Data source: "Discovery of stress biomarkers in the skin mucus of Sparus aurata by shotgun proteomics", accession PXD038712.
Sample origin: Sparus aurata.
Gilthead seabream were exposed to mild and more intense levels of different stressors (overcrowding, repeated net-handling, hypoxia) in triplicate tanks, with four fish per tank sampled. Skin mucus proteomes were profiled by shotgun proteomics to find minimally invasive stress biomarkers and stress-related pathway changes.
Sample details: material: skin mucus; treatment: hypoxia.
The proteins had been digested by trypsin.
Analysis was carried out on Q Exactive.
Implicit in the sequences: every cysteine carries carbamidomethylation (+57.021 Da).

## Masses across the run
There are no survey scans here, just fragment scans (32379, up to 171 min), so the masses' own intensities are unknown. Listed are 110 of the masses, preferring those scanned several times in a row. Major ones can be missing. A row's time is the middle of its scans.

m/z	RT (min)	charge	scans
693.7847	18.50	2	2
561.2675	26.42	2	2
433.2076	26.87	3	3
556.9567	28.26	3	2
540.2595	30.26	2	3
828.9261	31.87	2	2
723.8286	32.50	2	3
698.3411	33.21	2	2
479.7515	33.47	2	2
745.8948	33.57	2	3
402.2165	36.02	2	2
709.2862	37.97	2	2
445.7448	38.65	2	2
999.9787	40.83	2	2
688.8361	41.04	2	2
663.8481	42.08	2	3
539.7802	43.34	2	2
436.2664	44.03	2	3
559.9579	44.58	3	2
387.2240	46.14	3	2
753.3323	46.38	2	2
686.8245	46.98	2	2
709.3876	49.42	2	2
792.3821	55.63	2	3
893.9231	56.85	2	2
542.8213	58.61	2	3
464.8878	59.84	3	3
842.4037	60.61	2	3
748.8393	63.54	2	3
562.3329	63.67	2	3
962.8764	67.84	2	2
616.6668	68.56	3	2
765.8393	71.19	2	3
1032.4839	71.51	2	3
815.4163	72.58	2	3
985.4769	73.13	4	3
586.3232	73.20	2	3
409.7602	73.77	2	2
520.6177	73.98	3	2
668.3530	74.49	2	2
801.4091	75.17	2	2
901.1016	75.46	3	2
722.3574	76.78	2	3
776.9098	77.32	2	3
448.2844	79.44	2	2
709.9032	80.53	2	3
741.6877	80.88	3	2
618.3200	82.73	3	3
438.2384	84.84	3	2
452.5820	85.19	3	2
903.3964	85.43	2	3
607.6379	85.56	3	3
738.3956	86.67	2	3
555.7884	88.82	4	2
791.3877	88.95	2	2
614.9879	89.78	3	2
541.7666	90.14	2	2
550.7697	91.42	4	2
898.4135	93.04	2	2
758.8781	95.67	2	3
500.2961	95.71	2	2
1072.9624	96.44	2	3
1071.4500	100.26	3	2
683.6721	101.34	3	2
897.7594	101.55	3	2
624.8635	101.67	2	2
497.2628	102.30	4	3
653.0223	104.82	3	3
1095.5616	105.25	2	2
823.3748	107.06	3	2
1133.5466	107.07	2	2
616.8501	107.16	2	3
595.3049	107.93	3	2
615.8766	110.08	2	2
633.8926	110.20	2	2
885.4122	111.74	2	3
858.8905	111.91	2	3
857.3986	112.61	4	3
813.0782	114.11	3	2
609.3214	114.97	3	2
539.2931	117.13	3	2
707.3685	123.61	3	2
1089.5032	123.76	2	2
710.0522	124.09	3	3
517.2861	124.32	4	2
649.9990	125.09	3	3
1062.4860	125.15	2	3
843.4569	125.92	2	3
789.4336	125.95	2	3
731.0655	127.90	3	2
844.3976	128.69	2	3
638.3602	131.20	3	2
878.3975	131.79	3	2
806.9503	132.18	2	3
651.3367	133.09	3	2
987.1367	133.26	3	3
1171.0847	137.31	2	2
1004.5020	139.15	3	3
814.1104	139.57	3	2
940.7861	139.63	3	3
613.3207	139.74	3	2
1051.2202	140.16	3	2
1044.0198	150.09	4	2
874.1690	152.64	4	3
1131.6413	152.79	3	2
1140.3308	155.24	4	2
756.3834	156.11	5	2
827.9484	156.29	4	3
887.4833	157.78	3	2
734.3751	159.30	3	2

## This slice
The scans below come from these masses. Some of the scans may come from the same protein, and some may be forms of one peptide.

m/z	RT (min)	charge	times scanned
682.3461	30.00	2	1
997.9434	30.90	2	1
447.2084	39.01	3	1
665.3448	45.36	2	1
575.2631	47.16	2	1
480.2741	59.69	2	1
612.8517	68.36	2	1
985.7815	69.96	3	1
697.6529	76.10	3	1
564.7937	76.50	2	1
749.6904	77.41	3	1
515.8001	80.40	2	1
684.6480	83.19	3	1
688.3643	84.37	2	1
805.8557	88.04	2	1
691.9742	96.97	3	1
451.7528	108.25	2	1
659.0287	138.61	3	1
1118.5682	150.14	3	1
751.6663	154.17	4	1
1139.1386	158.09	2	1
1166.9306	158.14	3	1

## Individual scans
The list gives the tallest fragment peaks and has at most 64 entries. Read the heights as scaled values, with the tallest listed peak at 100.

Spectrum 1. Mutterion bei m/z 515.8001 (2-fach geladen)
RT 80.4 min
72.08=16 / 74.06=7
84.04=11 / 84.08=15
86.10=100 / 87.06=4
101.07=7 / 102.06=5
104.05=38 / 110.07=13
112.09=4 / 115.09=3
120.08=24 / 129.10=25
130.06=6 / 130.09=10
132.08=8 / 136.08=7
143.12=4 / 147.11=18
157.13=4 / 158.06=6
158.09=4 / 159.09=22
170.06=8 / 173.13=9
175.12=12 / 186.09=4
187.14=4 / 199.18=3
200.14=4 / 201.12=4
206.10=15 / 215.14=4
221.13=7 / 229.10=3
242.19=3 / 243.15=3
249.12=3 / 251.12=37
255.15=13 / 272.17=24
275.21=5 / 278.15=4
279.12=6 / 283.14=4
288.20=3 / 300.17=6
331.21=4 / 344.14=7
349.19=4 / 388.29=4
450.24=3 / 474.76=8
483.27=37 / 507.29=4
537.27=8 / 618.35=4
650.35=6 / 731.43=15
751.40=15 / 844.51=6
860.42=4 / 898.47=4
Assignment: WLIDDLKK [99%]
Source protein: PYD and CARD domain containing (LOC115567534, A0A671Y652)
Peaks accounted for: immonium L/I = 86.10, y1-H2O = 129.10, a2 = 272.17, immonium W = 159.09, y1 = 147.11, y6 = 731.43, immonium K-NH3 = 84.08, y1-NH3 = 130.09, internal IDD = 344.14, y7 = 844.51, b2 = 300.17, y2 = 275.21, y3 = 388.29, precursor-NH3(2+) = 507.29, y5 = 618.35

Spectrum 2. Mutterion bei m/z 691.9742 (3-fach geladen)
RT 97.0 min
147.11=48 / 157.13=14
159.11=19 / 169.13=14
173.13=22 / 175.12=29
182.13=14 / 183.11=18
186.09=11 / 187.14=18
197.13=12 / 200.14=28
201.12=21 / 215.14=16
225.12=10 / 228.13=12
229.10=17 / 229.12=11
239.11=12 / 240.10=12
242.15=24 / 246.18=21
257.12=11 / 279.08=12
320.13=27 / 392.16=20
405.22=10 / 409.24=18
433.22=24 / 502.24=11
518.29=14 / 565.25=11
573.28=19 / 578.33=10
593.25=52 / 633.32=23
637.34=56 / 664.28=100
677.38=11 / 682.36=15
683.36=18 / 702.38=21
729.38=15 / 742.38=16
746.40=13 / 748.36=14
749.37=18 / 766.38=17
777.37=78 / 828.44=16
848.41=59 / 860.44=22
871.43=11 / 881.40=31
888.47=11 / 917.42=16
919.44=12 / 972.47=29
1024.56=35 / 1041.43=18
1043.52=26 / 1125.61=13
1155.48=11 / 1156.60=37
Assignment: [Gln->pyro-Glu]-QAHLCALAANCDEPMYVK [90%]
Source protein: 40S ribosomal protein S12 (RPS12, A0A671VSQ1)
Peaks accounted for: b6 = 664.28, b7 = 777.37, b8 = 848.41, y5 = 637.34, b5 = 593.25, y1 = 147.11, y7 = 881.40, b3 = 320.13, b4 = 433.22, y2 = 246.18, internal PMY = 392.16, a7 = 749.37, y8 = 1041.43, y3 = 409.24, internal PM = 229.10, y6 = 766.38, y6-H2O = 748.36, b9 = 919.44, internal AN = 186.09, y9 = 1155.48, internal AAN = 257.12, a5 = 565.25, a4 = 405.22

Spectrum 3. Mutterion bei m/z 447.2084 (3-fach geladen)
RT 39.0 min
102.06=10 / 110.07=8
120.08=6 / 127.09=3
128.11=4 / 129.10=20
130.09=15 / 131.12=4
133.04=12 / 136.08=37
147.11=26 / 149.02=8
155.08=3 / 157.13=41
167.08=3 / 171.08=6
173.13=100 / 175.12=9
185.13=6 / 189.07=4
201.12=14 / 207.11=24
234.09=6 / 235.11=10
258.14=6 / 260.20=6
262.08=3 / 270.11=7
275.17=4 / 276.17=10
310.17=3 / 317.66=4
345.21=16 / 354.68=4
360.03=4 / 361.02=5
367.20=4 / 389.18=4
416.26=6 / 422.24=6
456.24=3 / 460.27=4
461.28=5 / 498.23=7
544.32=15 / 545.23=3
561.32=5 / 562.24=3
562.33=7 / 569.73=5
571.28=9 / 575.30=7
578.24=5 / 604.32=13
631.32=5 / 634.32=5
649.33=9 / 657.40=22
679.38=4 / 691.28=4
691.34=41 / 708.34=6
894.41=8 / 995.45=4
Assignment: ALCTGEHGFGYK [99%]
Source protein: Peptidyl-prolyl cis-trans isomerase (PPIF, A0A671XFE4)
Peaks accounted for: a2 = 157.13, immonium Y = 136.08, y1 = 147.11, y1-H2O = 129.10, y1-NH3 = 130.09, immonium C(cam) = 133.04, immonium E = 102.06, y5 = 571.28, y8 = 894.41, immonium H = 110.07, y9(2+) = 498.23, y6 = 708.34, b2 = 185.13, immonium F = 120.08, y10(2+) = 578.24, y10-NH3(2+) = 569.73, y6(2+) = 354.68, y9 = 995.45, y3 = 367.20, y2 = 310.17

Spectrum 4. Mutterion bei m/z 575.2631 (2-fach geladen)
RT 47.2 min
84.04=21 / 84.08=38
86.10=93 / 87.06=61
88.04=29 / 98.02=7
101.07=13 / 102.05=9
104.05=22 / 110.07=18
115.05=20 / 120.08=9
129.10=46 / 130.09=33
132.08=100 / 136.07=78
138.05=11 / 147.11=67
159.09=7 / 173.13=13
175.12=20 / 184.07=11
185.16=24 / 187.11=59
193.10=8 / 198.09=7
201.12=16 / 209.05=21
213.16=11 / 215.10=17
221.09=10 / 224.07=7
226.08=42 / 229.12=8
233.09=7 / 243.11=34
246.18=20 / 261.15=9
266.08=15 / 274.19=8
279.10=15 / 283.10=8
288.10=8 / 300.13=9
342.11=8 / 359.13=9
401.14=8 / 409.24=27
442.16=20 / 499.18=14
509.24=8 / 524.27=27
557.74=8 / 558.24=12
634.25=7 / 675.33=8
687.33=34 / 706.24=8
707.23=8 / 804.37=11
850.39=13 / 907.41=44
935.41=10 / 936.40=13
Assignment: NQGYYDYVK [90%] or DVMEDAVENK [5%]
Peaks accounted for (top candidate): immonium Y = 136.07, y1 = 147.11, a1 = 87.06, y1-H2O = 129.10, y7 = 907.41, b2-NH3 = 226.08, immonium K-NH3 = 84.08, y5 = 687.33, b2 = 243.11, y1-NH3 = 130.09, immonium D = 88.04, y3 = 409.24, y4 = 524.27, immonium Q-NH3 = 84.04, y2 = 246.18, internal YYD = 442.16, internal GYYD = 499.18, y6 = 850.39, immonium Q = 101.07, b3 = 300.13, b3-NH3 = 283.10, y8-H2O(2+) = 509.24

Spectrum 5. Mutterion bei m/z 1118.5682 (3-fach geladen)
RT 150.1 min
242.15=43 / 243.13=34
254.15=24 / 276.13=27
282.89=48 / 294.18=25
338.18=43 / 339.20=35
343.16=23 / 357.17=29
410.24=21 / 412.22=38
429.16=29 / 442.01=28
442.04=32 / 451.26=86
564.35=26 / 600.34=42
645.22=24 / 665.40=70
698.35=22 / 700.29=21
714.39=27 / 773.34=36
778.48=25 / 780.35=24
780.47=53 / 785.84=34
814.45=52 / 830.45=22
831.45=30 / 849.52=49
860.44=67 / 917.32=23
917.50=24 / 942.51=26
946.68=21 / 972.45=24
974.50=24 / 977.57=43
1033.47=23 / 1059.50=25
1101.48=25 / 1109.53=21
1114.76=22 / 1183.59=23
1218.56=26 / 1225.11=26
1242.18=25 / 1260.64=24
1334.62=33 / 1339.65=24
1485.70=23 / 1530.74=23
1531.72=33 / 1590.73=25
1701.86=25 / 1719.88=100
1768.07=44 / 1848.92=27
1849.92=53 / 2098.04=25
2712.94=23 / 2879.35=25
Assignment: QDEAFSLAQEVATLEPTDDNSLQALTILYR picked at isotope +2 [90%]
Source protein: N-alpha-acetyltransferase 25, NatB auxiliary subunit (NAA25, A0A671UG68)
Peaks accounted for: y15 = 1719.88, y3 = 451.26, y5 = 665.40, y15(2+) = 860.44, y16 isotope = 1849.92, y7 = 849.52, y8 = 977.57, y2 = 338.18, b7-H2O = 773.34, internal PTDD = 429.16, internal QEV = 357.17, y16 = 1848.92, b11 = 1218.56, y4 = 564.35, y6 = 778.48, b10-H2O = 1101.48, y15-H2O = 1701.86, b9-H2O = 972.45

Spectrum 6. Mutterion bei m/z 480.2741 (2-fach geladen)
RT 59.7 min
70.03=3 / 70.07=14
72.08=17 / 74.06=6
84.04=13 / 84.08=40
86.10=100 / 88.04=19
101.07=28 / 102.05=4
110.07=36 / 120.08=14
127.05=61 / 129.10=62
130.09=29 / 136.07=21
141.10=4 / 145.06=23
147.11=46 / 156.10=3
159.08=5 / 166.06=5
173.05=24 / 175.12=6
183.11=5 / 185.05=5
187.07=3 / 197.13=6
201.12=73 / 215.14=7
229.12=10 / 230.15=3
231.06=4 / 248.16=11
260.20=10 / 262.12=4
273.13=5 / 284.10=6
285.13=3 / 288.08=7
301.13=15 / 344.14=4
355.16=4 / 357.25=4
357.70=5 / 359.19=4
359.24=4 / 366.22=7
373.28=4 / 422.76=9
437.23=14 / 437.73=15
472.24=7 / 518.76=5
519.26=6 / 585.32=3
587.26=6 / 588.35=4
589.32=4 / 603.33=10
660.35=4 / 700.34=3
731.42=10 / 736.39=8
Assignment: VEKDDLIK [99%]
Source protein: Kelch-like family member 41a (KLHL41, A0A671YXY0)
Peaks accounted for: immonium L/I = 86.10, a2 = 201.12, y1-H2O = 129.10, y1 = 147.11, immonium K-NH3 = 84.08, y1-NH3 = 130.09, immonium D = 88.04, immonium V = 72.08, immonium E-H2O = 84.04, y6 = 731.42, y2 = 260.20, b2 = 229.12, y5 = 603.33, b4 = 472.24, y6(2+) = 366.22, b5 = 587.26, y6-NH3(2+) = 357.70, internal DDL = 344.14, immonium E = 102.05, y3 = 373.28, b6 = 700.34, y5-H2O = 585.32, b5-H2O(2+) = 285.13

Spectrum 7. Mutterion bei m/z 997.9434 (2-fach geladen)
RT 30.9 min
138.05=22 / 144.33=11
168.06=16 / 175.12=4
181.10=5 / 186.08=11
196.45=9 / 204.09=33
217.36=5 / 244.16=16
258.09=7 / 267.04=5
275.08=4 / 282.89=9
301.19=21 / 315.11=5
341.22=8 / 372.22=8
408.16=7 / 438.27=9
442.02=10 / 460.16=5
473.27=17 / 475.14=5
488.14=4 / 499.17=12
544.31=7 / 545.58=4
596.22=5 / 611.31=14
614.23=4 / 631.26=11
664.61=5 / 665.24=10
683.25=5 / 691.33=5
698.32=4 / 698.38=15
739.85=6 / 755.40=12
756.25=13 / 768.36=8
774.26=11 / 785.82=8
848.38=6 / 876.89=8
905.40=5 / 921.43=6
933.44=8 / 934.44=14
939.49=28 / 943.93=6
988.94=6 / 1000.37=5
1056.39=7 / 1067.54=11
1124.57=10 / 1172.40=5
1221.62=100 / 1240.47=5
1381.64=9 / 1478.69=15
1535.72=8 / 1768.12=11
Assignment: GGAGGCGPCPGAGPSGPGATAGPK [99%]
Source protein: R3H domain containing 2 (R3HDM2, A0A671Y1B7)
Peaks accounted for: y15 = 1221.62, y11 = 939.49, y3 = 301.19, y5 = 473.27, y2 = 244.16, y8 = 698.38, y17 = 1478.69, y15(2+) = 611.31, b9-H2O = 756.25, y9 = 755.40, b7-H2O = 499.17, y13 = 1067.54, b9 = 774.26, y14 = 1124.57, y16 = 1381.64, y4 = 372.22, y20(2+) = 876.89, y18 = 1535.72, y18(2+) = 768.36, b13 = 1056.39, y6 = 544.31, internal PC = 258.09, y19(2+) = 848.38, y17(2+) = 739.85, precursor-H2O(2+) = 988.94, b15 = 1240.47, internal CGP = 315.11, y16(2+) = 691.33, y21(2+) = 905.40, internal CGPC = 475.14, b8-H2O = 596.22, b6 = 460.16, internal GGC = 275.08, b8 = 614.23

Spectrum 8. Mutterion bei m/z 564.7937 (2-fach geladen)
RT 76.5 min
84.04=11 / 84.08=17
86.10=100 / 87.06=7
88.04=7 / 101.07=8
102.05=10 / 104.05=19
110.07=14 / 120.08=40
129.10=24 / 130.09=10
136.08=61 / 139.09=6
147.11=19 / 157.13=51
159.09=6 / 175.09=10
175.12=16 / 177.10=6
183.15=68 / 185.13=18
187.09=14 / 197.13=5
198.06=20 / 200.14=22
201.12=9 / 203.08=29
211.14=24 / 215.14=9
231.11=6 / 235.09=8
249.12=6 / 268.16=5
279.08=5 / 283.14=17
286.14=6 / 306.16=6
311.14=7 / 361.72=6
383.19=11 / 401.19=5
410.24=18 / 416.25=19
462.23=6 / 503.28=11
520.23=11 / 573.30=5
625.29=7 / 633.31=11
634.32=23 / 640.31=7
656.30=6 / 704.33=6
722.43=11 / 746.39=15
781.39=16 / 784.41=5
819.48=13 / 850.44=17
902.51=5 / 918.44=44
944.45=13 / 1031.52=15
Assignment: AIYFMSPTAK [95%]
Source protein: Syntaxin binding protein 3 (STXBP3, A0A671TQL4)
Peaks accounted for: immonium L/I = 86.10, immonium Y = 136.08, a2 = 157.13, immonium F = 120.08, y1-H2O = 129.10, y6 = 634.32, y2-H2O = 200.14, y4 = 416.25, immonium M = 104.05, y1 = 147.11, b2 = 185.13, immonium K-NH3 = 84.08, y7 = 781.39, y8 = 944.45, y5 = 503.28, y1-NH3 = 130.09, y2-NH3 = 201.12, internal SPT = 286.14

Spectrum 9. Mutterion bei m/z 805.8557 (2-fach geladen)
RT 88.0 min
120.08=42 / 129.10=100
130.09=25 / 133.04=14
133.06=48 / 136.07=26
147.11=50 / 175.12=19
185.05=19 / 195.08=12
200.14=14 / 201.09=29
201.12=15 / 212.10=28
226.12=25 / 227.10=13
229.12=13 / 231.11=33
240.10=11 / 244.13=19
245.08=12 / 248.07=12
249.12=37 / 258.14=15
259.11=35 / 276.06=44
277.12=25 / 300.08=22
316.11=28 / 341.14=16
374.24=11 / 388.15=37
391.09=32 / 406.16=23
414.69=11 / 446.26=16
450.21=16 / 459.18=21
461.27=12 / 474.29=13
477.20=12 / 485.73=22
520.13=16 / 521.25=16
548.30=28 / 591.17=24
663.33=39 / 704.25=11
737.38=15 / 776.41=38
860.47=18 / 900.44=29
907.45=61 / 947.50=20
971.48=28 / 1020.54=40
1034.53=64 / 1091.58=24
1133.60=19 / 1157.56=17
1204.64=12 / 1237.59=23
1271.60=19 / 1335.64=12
Assignment: DCDEALMIDSSNIK [99%]
Source protein: Translocase of outer mitochondrial membrane 34 (tomm34, A0A671URR4)
Peaks accounted for: y1-H2O = 129.10, y8 = 907.45, y1 = 147.11, b2 = 276.06, y9 = 1020.54, y6 = 663.33, y7 = 776.41, b3 = 391.09, internal DEA = 316.11, y5 = 548.30, y1-NH3 = 130.09, y10 = 1091.58, b5 = 591.17, b4 = 520.13, immonium C(cam) = 133.04, a2 = 248.07, y4 = 461.27, y12 = 1335.64, y3 = 374.24, b6 = 704.25

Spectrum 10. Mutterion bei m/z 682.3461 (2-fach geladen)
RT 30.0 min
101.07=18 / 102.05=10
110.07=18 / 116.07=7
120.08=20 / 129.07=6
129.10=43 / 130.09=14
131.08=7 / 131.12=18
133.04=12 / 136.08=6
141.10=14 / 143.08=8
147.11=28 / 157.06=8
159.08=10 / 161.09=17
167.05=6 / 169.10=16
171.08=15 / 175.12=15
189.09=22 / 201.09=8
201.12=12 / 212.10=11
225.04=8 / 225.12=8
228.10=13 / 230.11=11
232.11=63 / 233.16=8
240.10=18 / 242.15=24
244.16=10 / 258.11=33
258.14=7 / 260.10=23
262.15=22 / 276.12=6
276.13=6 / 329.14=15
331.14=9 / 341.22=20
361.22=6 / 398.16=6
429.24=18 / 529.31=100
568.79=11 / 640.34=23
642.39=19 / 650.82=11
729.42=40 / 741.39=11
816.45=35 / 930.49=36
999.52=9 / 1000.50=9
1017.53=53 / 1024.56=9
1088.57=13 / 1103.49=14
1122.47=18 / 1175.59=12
Assignment: TSSASNSSLPAVSR [99%]
Source protein: Na(+)/H(+) exchange regulatory cofactor NHE-RF (NHERF1, A0A671VYK4)
Peaks accounted for: y5 = 529.31, y10 = 1017.53, y7 = 729.42, y9 = 930.49, y8 = 816.45, b3-H2O = 258.11, y2 = 262.15, b2 = 189.09, y6 = 642.39, a2 = 161.09, internal PA = 169.10, b2-H2O = 171.08, y1 = 175.12, b4-H2O = 329.14, internal PA-CO = 141.10, y11 = 1088.57, y12 = 1175.59, internal SL = 201.12, internal SA = 159.08, y10-H2O = 999.52, y10-NH3 = 1000.50, internal AVS = 258.14, internal SA-CO = 131.08, b3 = 276.12, y3 = 361.22

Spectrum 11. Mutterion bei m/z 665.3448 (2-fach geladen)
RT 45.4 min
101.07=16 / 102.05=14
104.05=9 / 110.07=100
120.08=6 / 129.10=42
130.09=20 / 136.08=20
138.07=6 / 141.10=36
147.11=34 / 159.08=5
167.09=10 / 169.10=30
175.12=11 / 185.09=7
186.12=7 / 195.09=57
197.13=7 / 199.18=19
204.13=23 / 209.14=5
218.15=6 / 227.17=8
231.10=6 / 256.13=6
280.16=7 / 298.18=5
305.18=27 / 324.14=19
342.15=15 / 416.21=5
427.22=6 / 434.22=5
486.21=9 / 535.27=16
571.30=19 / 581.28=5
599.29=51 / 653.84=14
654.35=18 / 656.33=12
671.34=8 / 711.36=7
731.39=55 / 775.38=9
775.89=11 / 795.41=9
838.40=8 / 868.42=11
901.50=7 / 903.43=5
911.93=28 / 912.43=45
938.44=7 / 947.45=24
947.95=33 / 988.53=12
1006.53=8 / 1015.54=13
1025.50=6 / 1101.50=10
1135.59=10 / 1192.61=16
Assignment: HGFSGIPVTETGK [99%]
Source protein: Inosine-5'-monophosphate dehydrogenase (IMPDH, A0A671VQF1)
Peaks accounted for: immonium H = 110.07, b2 = 195.09, y7 = 731.39, b6 = 599.29, y1-H2O = 129.10, y1 = 147.11, y3 = 305.18, y2 = 204.13, y1-NH3 = 130.09, a6 = 571.30, b3-H2O = 324.14, y5 = 535.27, y12 = 1192.61, b3 = 342.15, immonium E = 102.05, precursor-H2O(2+) = 656.33, y10 = 988.53, a2 = 167.09, y11 = 1135.59, b8 = 795.41, b5 = 486.21, y9 = 901.50, internal PVT-H2O = 280.16, y2-H2O = 186.12, internal PV = 197.13, immonium F = 120.08, internal PVTE = 427.22, internal TE = 231.10, b10 = 1025.50, internal TG = 159.08, b6-H2O = 581.28, internal PVT = 298.18, y4 = 434.22, y4-H2O = 416.21

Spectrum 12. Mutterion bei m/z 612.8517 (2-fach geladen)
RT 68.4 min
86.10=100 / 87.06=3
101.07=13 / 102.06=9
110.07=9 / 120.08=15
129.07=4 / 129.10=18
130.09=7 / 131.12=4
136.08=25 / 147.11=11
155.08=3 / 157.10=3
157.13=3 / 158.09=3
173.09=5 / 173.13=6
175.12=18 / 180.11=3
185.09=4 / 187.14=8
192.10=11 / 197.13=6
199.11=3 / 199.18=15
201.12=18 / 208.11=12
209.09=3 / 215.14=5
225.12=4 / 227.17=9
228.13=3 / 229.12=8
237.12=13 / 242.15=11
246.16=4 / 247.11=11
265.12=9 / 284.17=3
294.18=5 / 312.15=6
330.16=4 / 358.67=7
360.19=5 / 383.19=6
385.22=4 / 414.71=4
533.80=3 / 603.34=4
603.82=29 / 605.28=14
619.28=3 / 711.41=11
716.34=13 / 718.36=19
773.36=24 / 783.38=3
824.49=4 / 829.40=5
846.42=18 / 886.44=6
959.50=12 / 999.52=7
Assignment: DITAIGAVVTHK [99%]
Source protein: phosphatidylinositol-4,5-bisphosphate 3-kinase (PIK3CB, A0A671VTQ8)
Peaks accounted for: immonium L/I = 86.10, a2 = 201.12, y1-H2O = 129.10, internal AIG = 242.15, y7 = 711.41, y1 = 147.11, immonium H = 110.07, b2 = 229.12, y1-NH3 = 130.09, b4-H2O = 383.19, b3-H2O = 312.15, y8 = 824.49, y3 = 385.22, b3 = 330.16, internal GAV = 228.13, y2 = 284.17
Further peaks fit a co-eluting peptide: YTLQINNMAR (2+), giving y1 = 175.12, y2 = 246.16, b2 = 265.12, y5 = 605.28, y6 = 718.36, y7 = 846.42, y8 = 959.50

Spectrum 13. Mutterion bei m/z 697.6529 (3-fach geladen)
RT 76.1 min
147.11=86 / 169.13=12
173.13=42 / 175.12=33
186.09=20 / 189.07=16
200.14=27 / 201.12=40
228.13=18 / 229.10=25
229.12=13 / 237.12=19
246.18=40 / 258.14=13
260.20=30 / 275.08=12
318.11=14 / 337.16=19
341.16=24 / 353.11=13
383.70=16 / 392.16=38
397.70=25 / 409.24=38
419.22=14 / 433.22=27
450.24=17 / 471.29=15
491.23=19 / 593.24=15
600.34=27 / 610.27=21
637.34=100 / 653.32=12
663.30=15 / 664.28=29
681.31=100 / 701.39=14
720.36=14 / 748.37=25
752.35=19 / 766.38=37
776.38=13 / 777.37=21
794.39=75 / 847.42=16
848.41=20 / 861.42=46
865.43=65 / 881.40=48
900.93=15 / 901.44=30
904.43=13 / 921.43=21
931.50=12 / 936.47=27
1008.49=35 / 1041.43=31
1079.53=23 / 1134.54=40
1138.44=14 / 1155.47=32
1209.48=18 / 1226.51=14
Against scan 2, this peptide measures about 17.04 Da heavier. Shared peaks include that scan's y1, y2, y3, y5, y6, y7, y8 and y9. Moved by the same mass: scan 2's b4 to 450.24, b5 to 610.27, b6 to 681.31, b7 to 794.39, b8 to 865.43.
Assignment: QAHLCALAANCDEPMYVK [99%]
Source protein: 40S ribosomal protein S12 (RPS12, A0A671VSQ1)
Peaks accounted for: y5 = 637.34, b6 = 681.31, y1 = 147.11, b7 = 794.39, b8 = 865.43, y7 = 881.40, y2 = 246.18, internal PMY = 392.16, y3 = 409.24, y6 = 766.38, y9 = 1155.47, y8 = 1041.43, b6-NH3 = 664.28, b8(2+) = 433.22, b9 = 936.47, b7(2+) = 397.70, y6-H2O = 748.37, internal PM = 229.10, b6(2+) = 341.16, b5 = 610.27, b7-NH3 = 777.37, internal AN = 186.09, b8-NH3 = 848.41, internal PMYV = 491.23, b3 = 337.16, y10-NH3 = 1209.48, b4 = 450.24, b8-H2O = 847.42, b5-NH3 = 593.24, b6-H2O = 663.30, y9-NH3 = 1138.44, y10 = 1226.51, b7-H2O = 776.38, internal NC = 275.08, a6 = 653.32

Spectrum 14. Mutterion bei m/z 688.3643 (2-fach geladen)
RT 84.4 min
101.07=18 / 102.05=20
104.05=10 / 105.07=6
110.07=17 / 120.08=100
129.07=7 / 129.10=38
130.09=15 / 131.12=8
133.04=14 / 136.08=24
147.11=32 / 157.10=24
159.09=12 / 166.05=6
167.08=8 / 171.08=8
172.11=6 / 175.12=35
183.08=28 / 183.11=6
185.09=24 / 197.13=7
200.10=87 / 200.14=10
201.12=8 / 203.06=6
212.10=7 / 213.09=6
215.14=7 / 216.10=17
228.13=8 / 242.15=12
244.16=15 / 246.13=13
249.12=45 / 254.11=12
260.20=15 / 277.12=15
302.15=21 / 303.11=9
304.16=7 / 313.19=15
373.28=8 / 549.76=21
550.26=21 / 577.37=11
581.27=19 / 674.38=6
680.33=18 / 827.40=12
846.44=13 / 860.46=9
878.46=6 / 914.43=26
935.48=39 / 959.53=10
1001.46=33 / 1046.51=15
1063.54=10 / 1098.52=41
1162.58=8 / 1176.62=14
Assignment: AQLQGGEDGFLLK [99%]
Source protein: Signal transducer and activator of transcription (LOC115571114, A0A671V3S9)
Peaks accounted for: immonium F = 120.08, b2 = 200.10, b11-H2O = 1098.52, y9 = 935.48, y1-H2O = 129.10, y1 = 147.11, b2-NH3 = 183.08, immonium E = 102.05, immonium Q = 101.07, y1-NH3 = 130.09, y10-NH3 = 1046.51, b3 = 313.19, y2 = 260.20, y11 = 1176.62, y5 = 577.37, y10 = 1063.54, y3 = 373.28, a2 = 172.11, y6-H2O = 674.38, y8 = 878.46
Further peaks fit a co-eluting peptide: FEPSSFVNYER (2+), giving y1 = 175.12, b2 = 277.12, y2 = 304.16, y4 = 581.27, y5 = 680.33, y6 = 827.40, y7 = 914.43, y8 = 1001.46

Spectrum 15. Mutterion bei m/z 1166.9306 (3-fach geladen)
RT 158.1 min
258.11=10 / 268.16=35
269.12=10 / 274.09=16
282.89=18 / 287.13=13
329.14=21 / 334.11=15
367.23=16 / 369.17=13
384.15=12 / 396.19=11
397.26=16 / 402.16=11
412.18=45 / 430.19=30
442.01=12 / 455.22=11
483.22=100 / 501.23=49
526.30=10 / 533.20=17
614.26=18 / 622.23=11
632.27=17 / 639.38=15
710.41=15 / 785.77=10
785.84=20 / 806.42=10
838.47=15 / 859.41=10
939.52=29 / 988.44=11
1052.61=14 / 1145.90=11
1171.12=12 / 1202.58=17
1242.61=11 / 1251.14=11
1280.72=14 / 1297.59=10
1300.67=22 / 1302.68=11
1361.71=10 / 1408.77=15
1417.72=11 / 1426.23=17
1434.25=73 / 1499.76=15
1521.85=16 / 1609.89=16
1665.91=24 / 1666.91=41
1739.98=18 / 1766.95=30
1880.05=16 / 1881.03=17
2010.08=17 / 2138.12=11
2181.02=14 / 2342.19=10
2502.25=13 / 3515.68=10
Assignment: DVNTAMPAVVCGFQELTGSLQDLLTQALEHIK [99%]
Source protein: N-alpha-acetyltransferase 25, NatB auxiliary subunit (NAA25, A0A671UG68)
Peaks accounted for: b5-H2O = 483.22, y26(2+) = 1434.25, b5 = 501.23, b4-H2O = 412.18, y15 isotope = 1666.91, internal PAV = 268.16, y16 = 1766.95, b4 = 430.19, y8 = 939.52, y15 = 1665.91, y23(2+) = 1300.67, b3 = 329.14, b6-H2O = 614.26, b6 = 632.27, y13 = 1521.85, y3 = 397.26, y17 = 1880.05, internal PAVV = 367.23, y12 = 1408.77, y7 = 838.47, y6 = 710.41, y5 = 639.38, y27(2+) = 1499.76, y11 = 1280.72, y9 = 1052.61, internal NTA = 287.13, y21(2+) = 1171.12, y22(2+) = 1251.14, y22-NH3(2+) = 1242.61, y4 = 526.30, internal NTA-H2O = 269.12, internal QE = 258.11

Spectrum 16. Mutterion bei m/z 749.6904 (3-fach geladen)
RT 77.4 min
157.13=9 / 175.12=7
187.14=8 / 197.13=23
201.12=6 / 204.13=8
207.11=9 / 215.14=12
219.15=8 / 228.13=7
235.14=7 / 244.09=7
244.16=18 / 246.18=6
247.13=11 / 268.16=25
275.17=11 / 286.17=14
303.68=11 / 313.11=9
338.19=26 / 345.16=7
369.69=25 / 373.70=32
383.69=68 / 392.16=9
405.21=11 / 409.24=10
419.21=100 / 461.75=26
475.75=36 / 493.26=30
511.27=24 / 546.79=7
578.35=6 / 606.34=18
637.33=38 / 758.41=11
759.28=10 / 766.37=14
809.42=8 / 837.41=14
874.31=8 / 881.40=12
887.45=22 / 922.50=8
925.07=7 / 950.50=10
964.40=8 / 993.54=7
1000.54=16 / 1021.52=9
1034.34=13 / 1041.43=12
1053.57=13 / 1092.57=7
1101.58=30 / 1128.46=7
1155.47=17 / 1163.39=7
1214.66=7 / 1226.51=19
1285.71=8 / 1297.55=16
Relative to scan 13, this peptide measures about 156.11 Da heavier. Recurring here: that scan's y2, y3, y5, y7, y8, y9 and y10. Shifted by that mass, divided by the ion's charge: scan 13's b3 to 493.26 (b4 here), b4 to 606.34 (b5 here), b5 to 766.37 (b6 here), b6 to 837.41 (b7 here), b6(2+) to 419.21 (b7(2+) here).
Assignment: RQAHLCALAANCDEPMYVK [99%]
Source protein: 40S ribosomal protein S12 (RPS12, A0A671VSQ1)
Peaks accounted for: b7(2+) = 419.21, b6(2+) = 383.69, y5 = 637.33, b8(2+) = 475.75, b4 = 493.26, b9(2+) = 511.27, y10 = 1226.51, b5 = 606.34, y9 = 1155.47, y11 = 1297.55, b7 = 837.41, b6 = 766.37, y8 = 1041.43, y7 = 881.40, b4(2+) = 247.13, b5(2+) = 303.68, b8 = 950.50, y3 = 409.24, b9 = 1021.52, internal PMY = 392.16, a7 = 809.42, a8 = 922.50, b10(2+) = 546.79, internal LCA = 345.16, a9 = 993.54, b10 = 1092.57, y2 = 246.18, a5 = 578.35

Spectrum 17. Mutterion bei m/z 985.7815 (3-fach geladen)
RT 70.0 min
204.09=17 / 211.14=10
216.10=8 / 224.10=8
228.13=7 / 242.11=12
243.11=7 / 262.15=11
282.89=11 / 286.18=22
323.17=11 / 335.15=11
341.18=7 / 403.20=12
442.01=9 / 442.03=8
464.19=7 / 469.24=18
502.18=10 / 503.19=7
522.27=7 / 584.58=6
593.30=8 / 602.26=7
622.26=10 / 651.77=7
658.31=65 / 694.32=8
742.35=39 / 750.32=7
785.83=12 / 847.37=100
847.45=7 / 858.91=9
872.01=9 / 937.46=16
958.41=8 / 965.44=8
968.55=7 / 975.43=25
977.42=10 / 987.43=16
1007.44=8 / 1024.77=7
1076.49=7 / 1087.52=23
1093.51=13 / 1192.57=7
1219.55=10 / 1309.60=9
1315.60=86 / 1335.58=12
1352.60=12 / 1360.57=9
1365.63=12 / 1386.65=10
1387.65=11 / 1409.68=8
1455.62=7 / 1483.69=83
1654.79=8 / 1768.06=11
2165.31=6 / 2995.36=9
Assignment: MENGAVNNADSQAGLPAPGSVQPQSAECR [90%]
Source protein: Phosphatidylinositol 3,4,5-trisphosphate 3-phosphatase and dual-specificity protein phosphatase PTEN (ptena, A0A671WJQ4)
Peaks accounted for: y7 = 847.37, y12 = 1315.60, y14 = 1483.69, y12(2+) = 658.31, y14(2+) = 742.35, y8 = 975.43, internal PGSVQ = 469.24, internal PGS = 242.11, internal PAPG = 323.17, y2 = 335.15, y13 isotope = 1387.65, internal LP = 211.14, y5 = 622.26, y13 = 1386.65, internal SQ = 216.10, y8-NH3 = 958.41, internal PGS-H2O = 224.10, b15-NH3 = 1455.62, b6 = 602.26, internal PGSV = 341.18, internal VQ = 228.13, b5 = 503.19, internal NGA = 243.11, y6 = 750.32, y3 = 464.19

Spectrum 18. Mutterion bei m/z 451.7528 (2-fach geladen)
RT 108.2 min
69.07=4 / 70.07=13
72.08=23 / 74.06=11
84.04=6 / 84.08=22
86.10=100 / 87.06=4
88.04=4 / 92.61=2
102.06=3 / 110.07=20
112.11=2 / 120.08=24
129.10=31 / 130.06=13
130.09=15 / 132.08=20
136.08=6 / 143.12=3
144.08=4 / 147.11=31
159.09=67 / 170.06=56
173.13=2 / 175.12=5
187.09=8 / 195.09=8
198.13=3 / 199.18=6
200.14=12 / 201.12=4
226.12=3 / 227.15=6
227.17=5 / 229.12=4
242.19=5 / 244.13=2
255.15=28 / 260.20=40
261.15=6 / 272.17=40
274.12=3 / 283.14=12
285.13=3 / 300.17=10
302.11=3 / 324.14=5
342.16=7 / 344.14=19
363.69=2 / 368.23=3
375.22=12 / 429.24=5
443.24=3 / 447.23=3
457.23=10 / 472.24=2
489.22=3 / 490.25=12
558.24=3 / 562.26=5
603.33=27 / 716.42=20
Relative to scan 1, the neutral mass is about 128.09 Da lighter. Shared peaks include scan 1's b2 and y1. Moved by the same mass: that scan's y3 to 260.20 (y2 here), y5 to 490.25 (y4 here), y6 to 603.33 (y5 here), y7 to 716.42 (y6 here).
Assignment: WLIDDLK [99%]
Source protein: PYD and CARD domain containing (LOC115567534, A0A671Y652)
Peaks accounted for: immonium L/I = 86.10, immonium W = 159.09, a2 = 272.17, y2 = 260.20, y1-H2O = 129.10, y1 = 147.11, y5 = 603.33, immonium K-NH3 = 84.08, y6 = 716.42, internal IDD = 344.14, y1-NH3 = 130.09, y3 = 375.22, y4 = 490.25, b2 = 300.17, internal LIDD = 457.23, internal LI-CO = 199.18, y2-H2O = 242.19, internal LI = 227.17, internal ID-CO = 201.12, internal ID = 229.12, immonium D = 88.04, precursor-NH3(2+) = 443.24, y4-H2O = 472.24

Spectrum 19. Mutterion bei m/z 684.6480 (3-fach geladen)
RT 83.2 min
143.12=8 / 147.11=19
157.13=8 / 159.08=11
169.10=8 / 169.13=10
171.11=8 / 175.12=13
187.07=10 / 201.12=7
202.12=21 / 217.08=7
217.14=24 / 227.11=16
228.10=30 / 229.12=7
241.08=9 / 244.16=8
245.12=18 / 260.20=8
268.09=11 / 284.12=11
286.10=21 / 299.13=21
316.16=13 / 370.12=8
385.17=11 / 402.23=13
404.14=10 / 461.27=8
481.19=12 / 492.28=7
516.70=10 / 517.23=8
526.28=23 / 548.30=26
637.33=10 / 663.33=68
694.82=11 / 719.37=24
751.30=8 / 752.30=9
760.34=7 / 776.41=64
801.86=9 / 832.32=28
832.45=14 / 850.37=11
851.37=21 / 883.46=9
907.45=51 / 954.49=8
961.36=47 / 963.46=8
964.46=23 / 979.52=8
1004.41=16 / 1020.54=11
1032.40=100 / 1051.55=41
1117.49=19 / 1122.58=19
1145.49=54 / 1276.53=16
Compared with scan 9, the neutral mass is about 441.23 Da heavier. Shared peaks include scan 9's y1, y4, y5, y6, y7, y8 and y9. Moved by the same mass: scan 9's b3 to 832.32 (b7 here), b4 to 961.36 (b8 here), b5 to 1032.40 (b9 here), b6 to 1145.49 (b10 here).
Assignment: DAVRDCDEALMIDSSNIK [99%]
Source protein: Translocase of outer mitochondrial membrane 34 (tomm34, A0A671URR4)
Peaks accounted for: b9 = 1032.40, y6 = 663.33, y7 = 776.41, b10 = 1145.49, y8 = 907.45, b8 = 961.36, b7 = 832.32, y5 = 548.30, y1 = 147.11, a10 = 1117.49, b11 = 1276.53, a9 = 1004.41, b8(2+) = 481.19, y9 = 1020.54, a2 = 159.08, b9(2+) = 516.70, b2 = 187.07, internal DSSN = 404.14, y2 = 260.20, y4 = 461.27, internal AV = 171.11, internal AV-CO = 143.12, internal ID = 229.12, internal ID-CO = 201.12

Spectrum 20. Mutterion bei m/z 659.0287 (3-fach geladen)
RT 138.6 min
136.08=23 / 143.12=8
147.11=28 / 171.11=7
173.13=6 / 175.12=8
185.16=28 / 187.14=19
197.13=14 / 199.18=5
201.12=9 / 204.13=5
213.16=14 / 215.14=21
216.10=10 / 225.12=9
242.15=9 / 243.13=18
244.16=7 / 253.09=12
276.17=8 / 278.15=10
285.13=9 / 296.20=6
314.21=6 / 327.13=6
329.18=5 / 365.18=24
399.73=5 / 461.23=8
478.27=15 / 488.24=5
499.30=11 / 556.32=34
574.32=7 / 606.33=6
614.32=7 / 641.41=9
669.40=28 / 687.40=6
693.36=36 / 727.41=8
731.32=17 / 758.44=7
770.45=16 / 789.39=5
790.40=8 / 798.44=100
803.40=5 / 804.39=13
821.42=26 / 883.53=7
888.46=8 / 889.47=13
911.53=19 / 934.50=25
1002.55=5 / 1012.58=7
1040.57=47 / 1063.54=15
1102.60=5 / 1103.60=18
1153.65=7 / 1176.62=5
Assignment: none found

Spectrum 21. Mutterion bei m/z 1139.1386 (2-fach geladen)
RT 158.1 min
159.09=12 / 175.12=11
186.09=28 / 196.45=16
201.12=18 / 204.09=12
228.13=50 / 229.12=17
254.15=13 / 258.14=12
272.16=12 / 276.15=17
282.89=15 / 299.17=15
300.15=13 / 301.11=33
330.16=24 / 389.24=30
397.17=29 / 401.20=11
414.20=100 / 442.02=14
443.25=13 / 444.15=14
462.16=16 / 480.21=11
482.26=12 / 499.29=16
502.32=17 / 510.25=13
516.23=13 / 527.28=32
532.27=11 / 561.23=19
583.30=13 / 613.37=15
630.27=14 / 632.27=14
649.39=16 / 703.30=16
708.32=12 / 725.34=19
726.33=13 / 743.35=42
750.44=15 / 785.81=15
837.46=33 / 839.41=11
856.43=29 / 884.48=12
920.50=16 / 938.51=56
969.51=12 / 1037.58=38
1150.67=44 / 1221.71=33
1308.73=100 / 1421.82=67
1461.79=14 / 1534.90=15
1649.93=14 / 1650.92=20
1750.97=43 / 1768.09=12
Assignment: LNADITDIISALVTSTFIIEK [99%]
Source protein: Signal transducer and activator of transcription (LOC115571114, A0A671V3S9)
Peaks accounted for: b4 = 414.20, y12 = 1308.73, y13 = 1421.82, y8 = 938.51, b2 = 228.13, y10 = 1150.67, y16 = 1750.97, b7 = 743.35, y9 = 1037.58, y7 = 837.46, y11 = 1221.71, internal NAD = 301.11, b5 = 527.28, y3 = 389.24, b8 = 856.43, b4-NH3 = 397.17, internal NA = 186.09, internal DIT = 330.16, y15 isotope = 1650.92, b7-H2O = 725.34, internal IS = 201.12, internal DI = 229.12, y4 = 502.32, y2 = 276.15, a5 = 499.29, y8-H2O = 920.50, y5 = 649.39, b3 = 299.17, y14 = 1534.90, y6 = 750.44, y15 = 1649.93, internal ADI = 300.15, internal ISA-H2O = 254.15, b5-NH3 = 510.25, b7-NH3 = 726.33, internal ITDI = 443.25, y2-H2O = 258.14, b9 = 969.51, internal ISA = 272.16, internal ADIT = 401.20, b8-NH3 = 839.41

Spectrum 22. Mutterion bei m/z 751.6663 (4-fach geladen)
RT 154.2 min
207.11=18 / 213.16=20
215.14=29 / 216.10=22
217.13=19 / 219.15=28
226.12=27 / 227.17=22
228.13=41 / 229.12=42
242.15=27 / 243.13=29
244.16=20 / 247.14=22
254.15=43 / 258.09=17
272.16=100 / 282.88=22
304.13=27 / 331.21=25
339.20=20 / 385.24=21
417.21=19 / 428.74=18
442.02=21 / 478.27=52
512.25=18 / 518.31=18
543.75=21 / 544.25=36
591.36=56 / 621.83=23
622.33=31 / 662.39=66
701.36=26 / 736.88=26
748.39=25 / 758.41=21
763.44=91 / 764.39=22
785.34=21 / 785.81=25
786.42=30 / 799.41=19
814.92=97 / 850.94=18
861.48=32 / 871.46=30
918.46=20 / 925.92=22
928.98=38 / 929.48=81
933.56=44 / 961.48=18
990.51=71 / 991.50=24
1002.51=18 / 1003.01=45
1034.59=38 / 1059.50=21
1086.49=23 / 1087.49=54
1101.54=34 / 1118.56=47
Assignment: VEPQLVDGHLSHFLGAVGITGLTALFGVR [90%]
Source protein: Prostaglandin reductase 2 (PTGR2, A0A671YVV8)
Peaks accounted for: internal GIT = 272.16, y7 = 763.44, b18(2+) isotope = 929.48, y6 = 662.39, y5 = 591.36, y4 = 478.27, internal GIT-H2O = 254.15, b2 = 229.12, internal GAV = 228.13, b18(2+) = 928.98, y10 = 1034.59, internal LGA = 242.15, y3 = 331.21, internal ITGL = 385.24, internal PQL = 339.20, b16(2+) = 850.94

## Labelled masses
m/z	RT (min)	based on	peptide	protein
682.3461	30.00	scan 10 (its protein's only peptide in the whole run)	TSSASNSSLPAVSR	NHERF1 (rests on one peptide)
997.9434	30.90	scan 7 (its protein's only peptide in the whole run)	GGAGGCGPCPGAGPSGPGATAGPK	R3HDM2 (rests on one peptide)
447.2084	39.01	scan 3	ALCTGEHGFGYK	PPIF
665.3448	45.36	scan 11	HGFSGIPVTETGK	IMPDH
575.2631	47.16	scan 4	NQGYYDYVK	-
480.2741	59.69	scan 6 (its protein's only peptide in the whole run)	VEKDDLIK	KLHL41 (rests on one peptide)
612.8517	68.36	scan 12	DITAIGAVVTHK	PIK3CB
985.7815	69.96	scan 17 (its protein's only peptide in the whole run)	MENGAVNNADSQAGLPAPGSVQPQSAECR	ptena (rests on one peptide)
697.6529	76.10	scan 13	QAHLCALAANCDEPMYVK	RPS12
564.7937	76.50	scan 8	AIYFMSPTAK	STXBP3
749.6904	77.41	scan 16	RQAHLCALAANCDEPMYVK	RPS12
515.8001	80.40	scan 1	WLIDDLKK	PYD and CARD domain containing (A0A671Y652)
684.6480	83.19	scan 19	DAVRDCDEALMIDSSNIK	tomm34
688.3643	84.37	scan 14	AQLQGGEDGFLLK	Signal transducer and activator of transcription (A0A671V3S9)
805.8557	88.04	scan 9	DCDEALMIDSSNIK	tomm34
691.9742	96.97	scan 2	[Gln->pyro-Glu]-QAHLCALAANCDEPMYVK	RPS12
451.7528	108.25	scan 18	WLIDDLK	PYD and CARD domain containing (A0A671Y652)
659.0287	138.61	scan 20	unassigned	-
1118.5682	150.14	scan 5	QDEAFSLAQEVATLEPTDDNSLQALTILYR picked at isotope +2	NAA25
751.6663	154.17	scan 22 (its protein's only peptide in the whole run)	VEPQLVDGHLSHFLGAVGITGLTALFGVR	PTGR2 (rests on one peptide)
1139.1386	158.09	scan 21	LNADITDIISALVTSTFIIEK	Signal transducer and activator of transcription (A0A671V3S9)
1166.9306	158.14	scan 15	DVNTAMPAVVCGFQELTGSLQDLLTQALEHIK	NAA25

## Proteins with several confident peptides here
- Scans 1 and 18: 2 peptides of PYD and CARD domain containing (LOC115567534, A0A671Y652). These scans cover residues 188-195 of its 197 residues.
- Scans 2, 13 and 16: 2 peptides of 40S ribosomal protein S12 (RPS12, A0A671VSQ1). These scans cover residues 44-62 of its 131 residues.
- Scans 5 and 15: 2 peptides of N-alpha-acetyltransferase 25, NatB auxiliary subunit (NAA25, A0A671UG68). These scans cover residues 61-90 and 880-911 of its 972 residues.
- Scans 9 and 19: 2 peptides of Translocase of outer mitochondrial membrane 34 (tomm34, A0A671URR4). These scans cover residues 253-270 of its 316 residues.
- Scans 14 and 21: 2 peptides of Signal transducer and activator of transcription (LOC115571114, A0A671V3S9). These scans cover residues 72-84 and 319-339 of its 788 residues.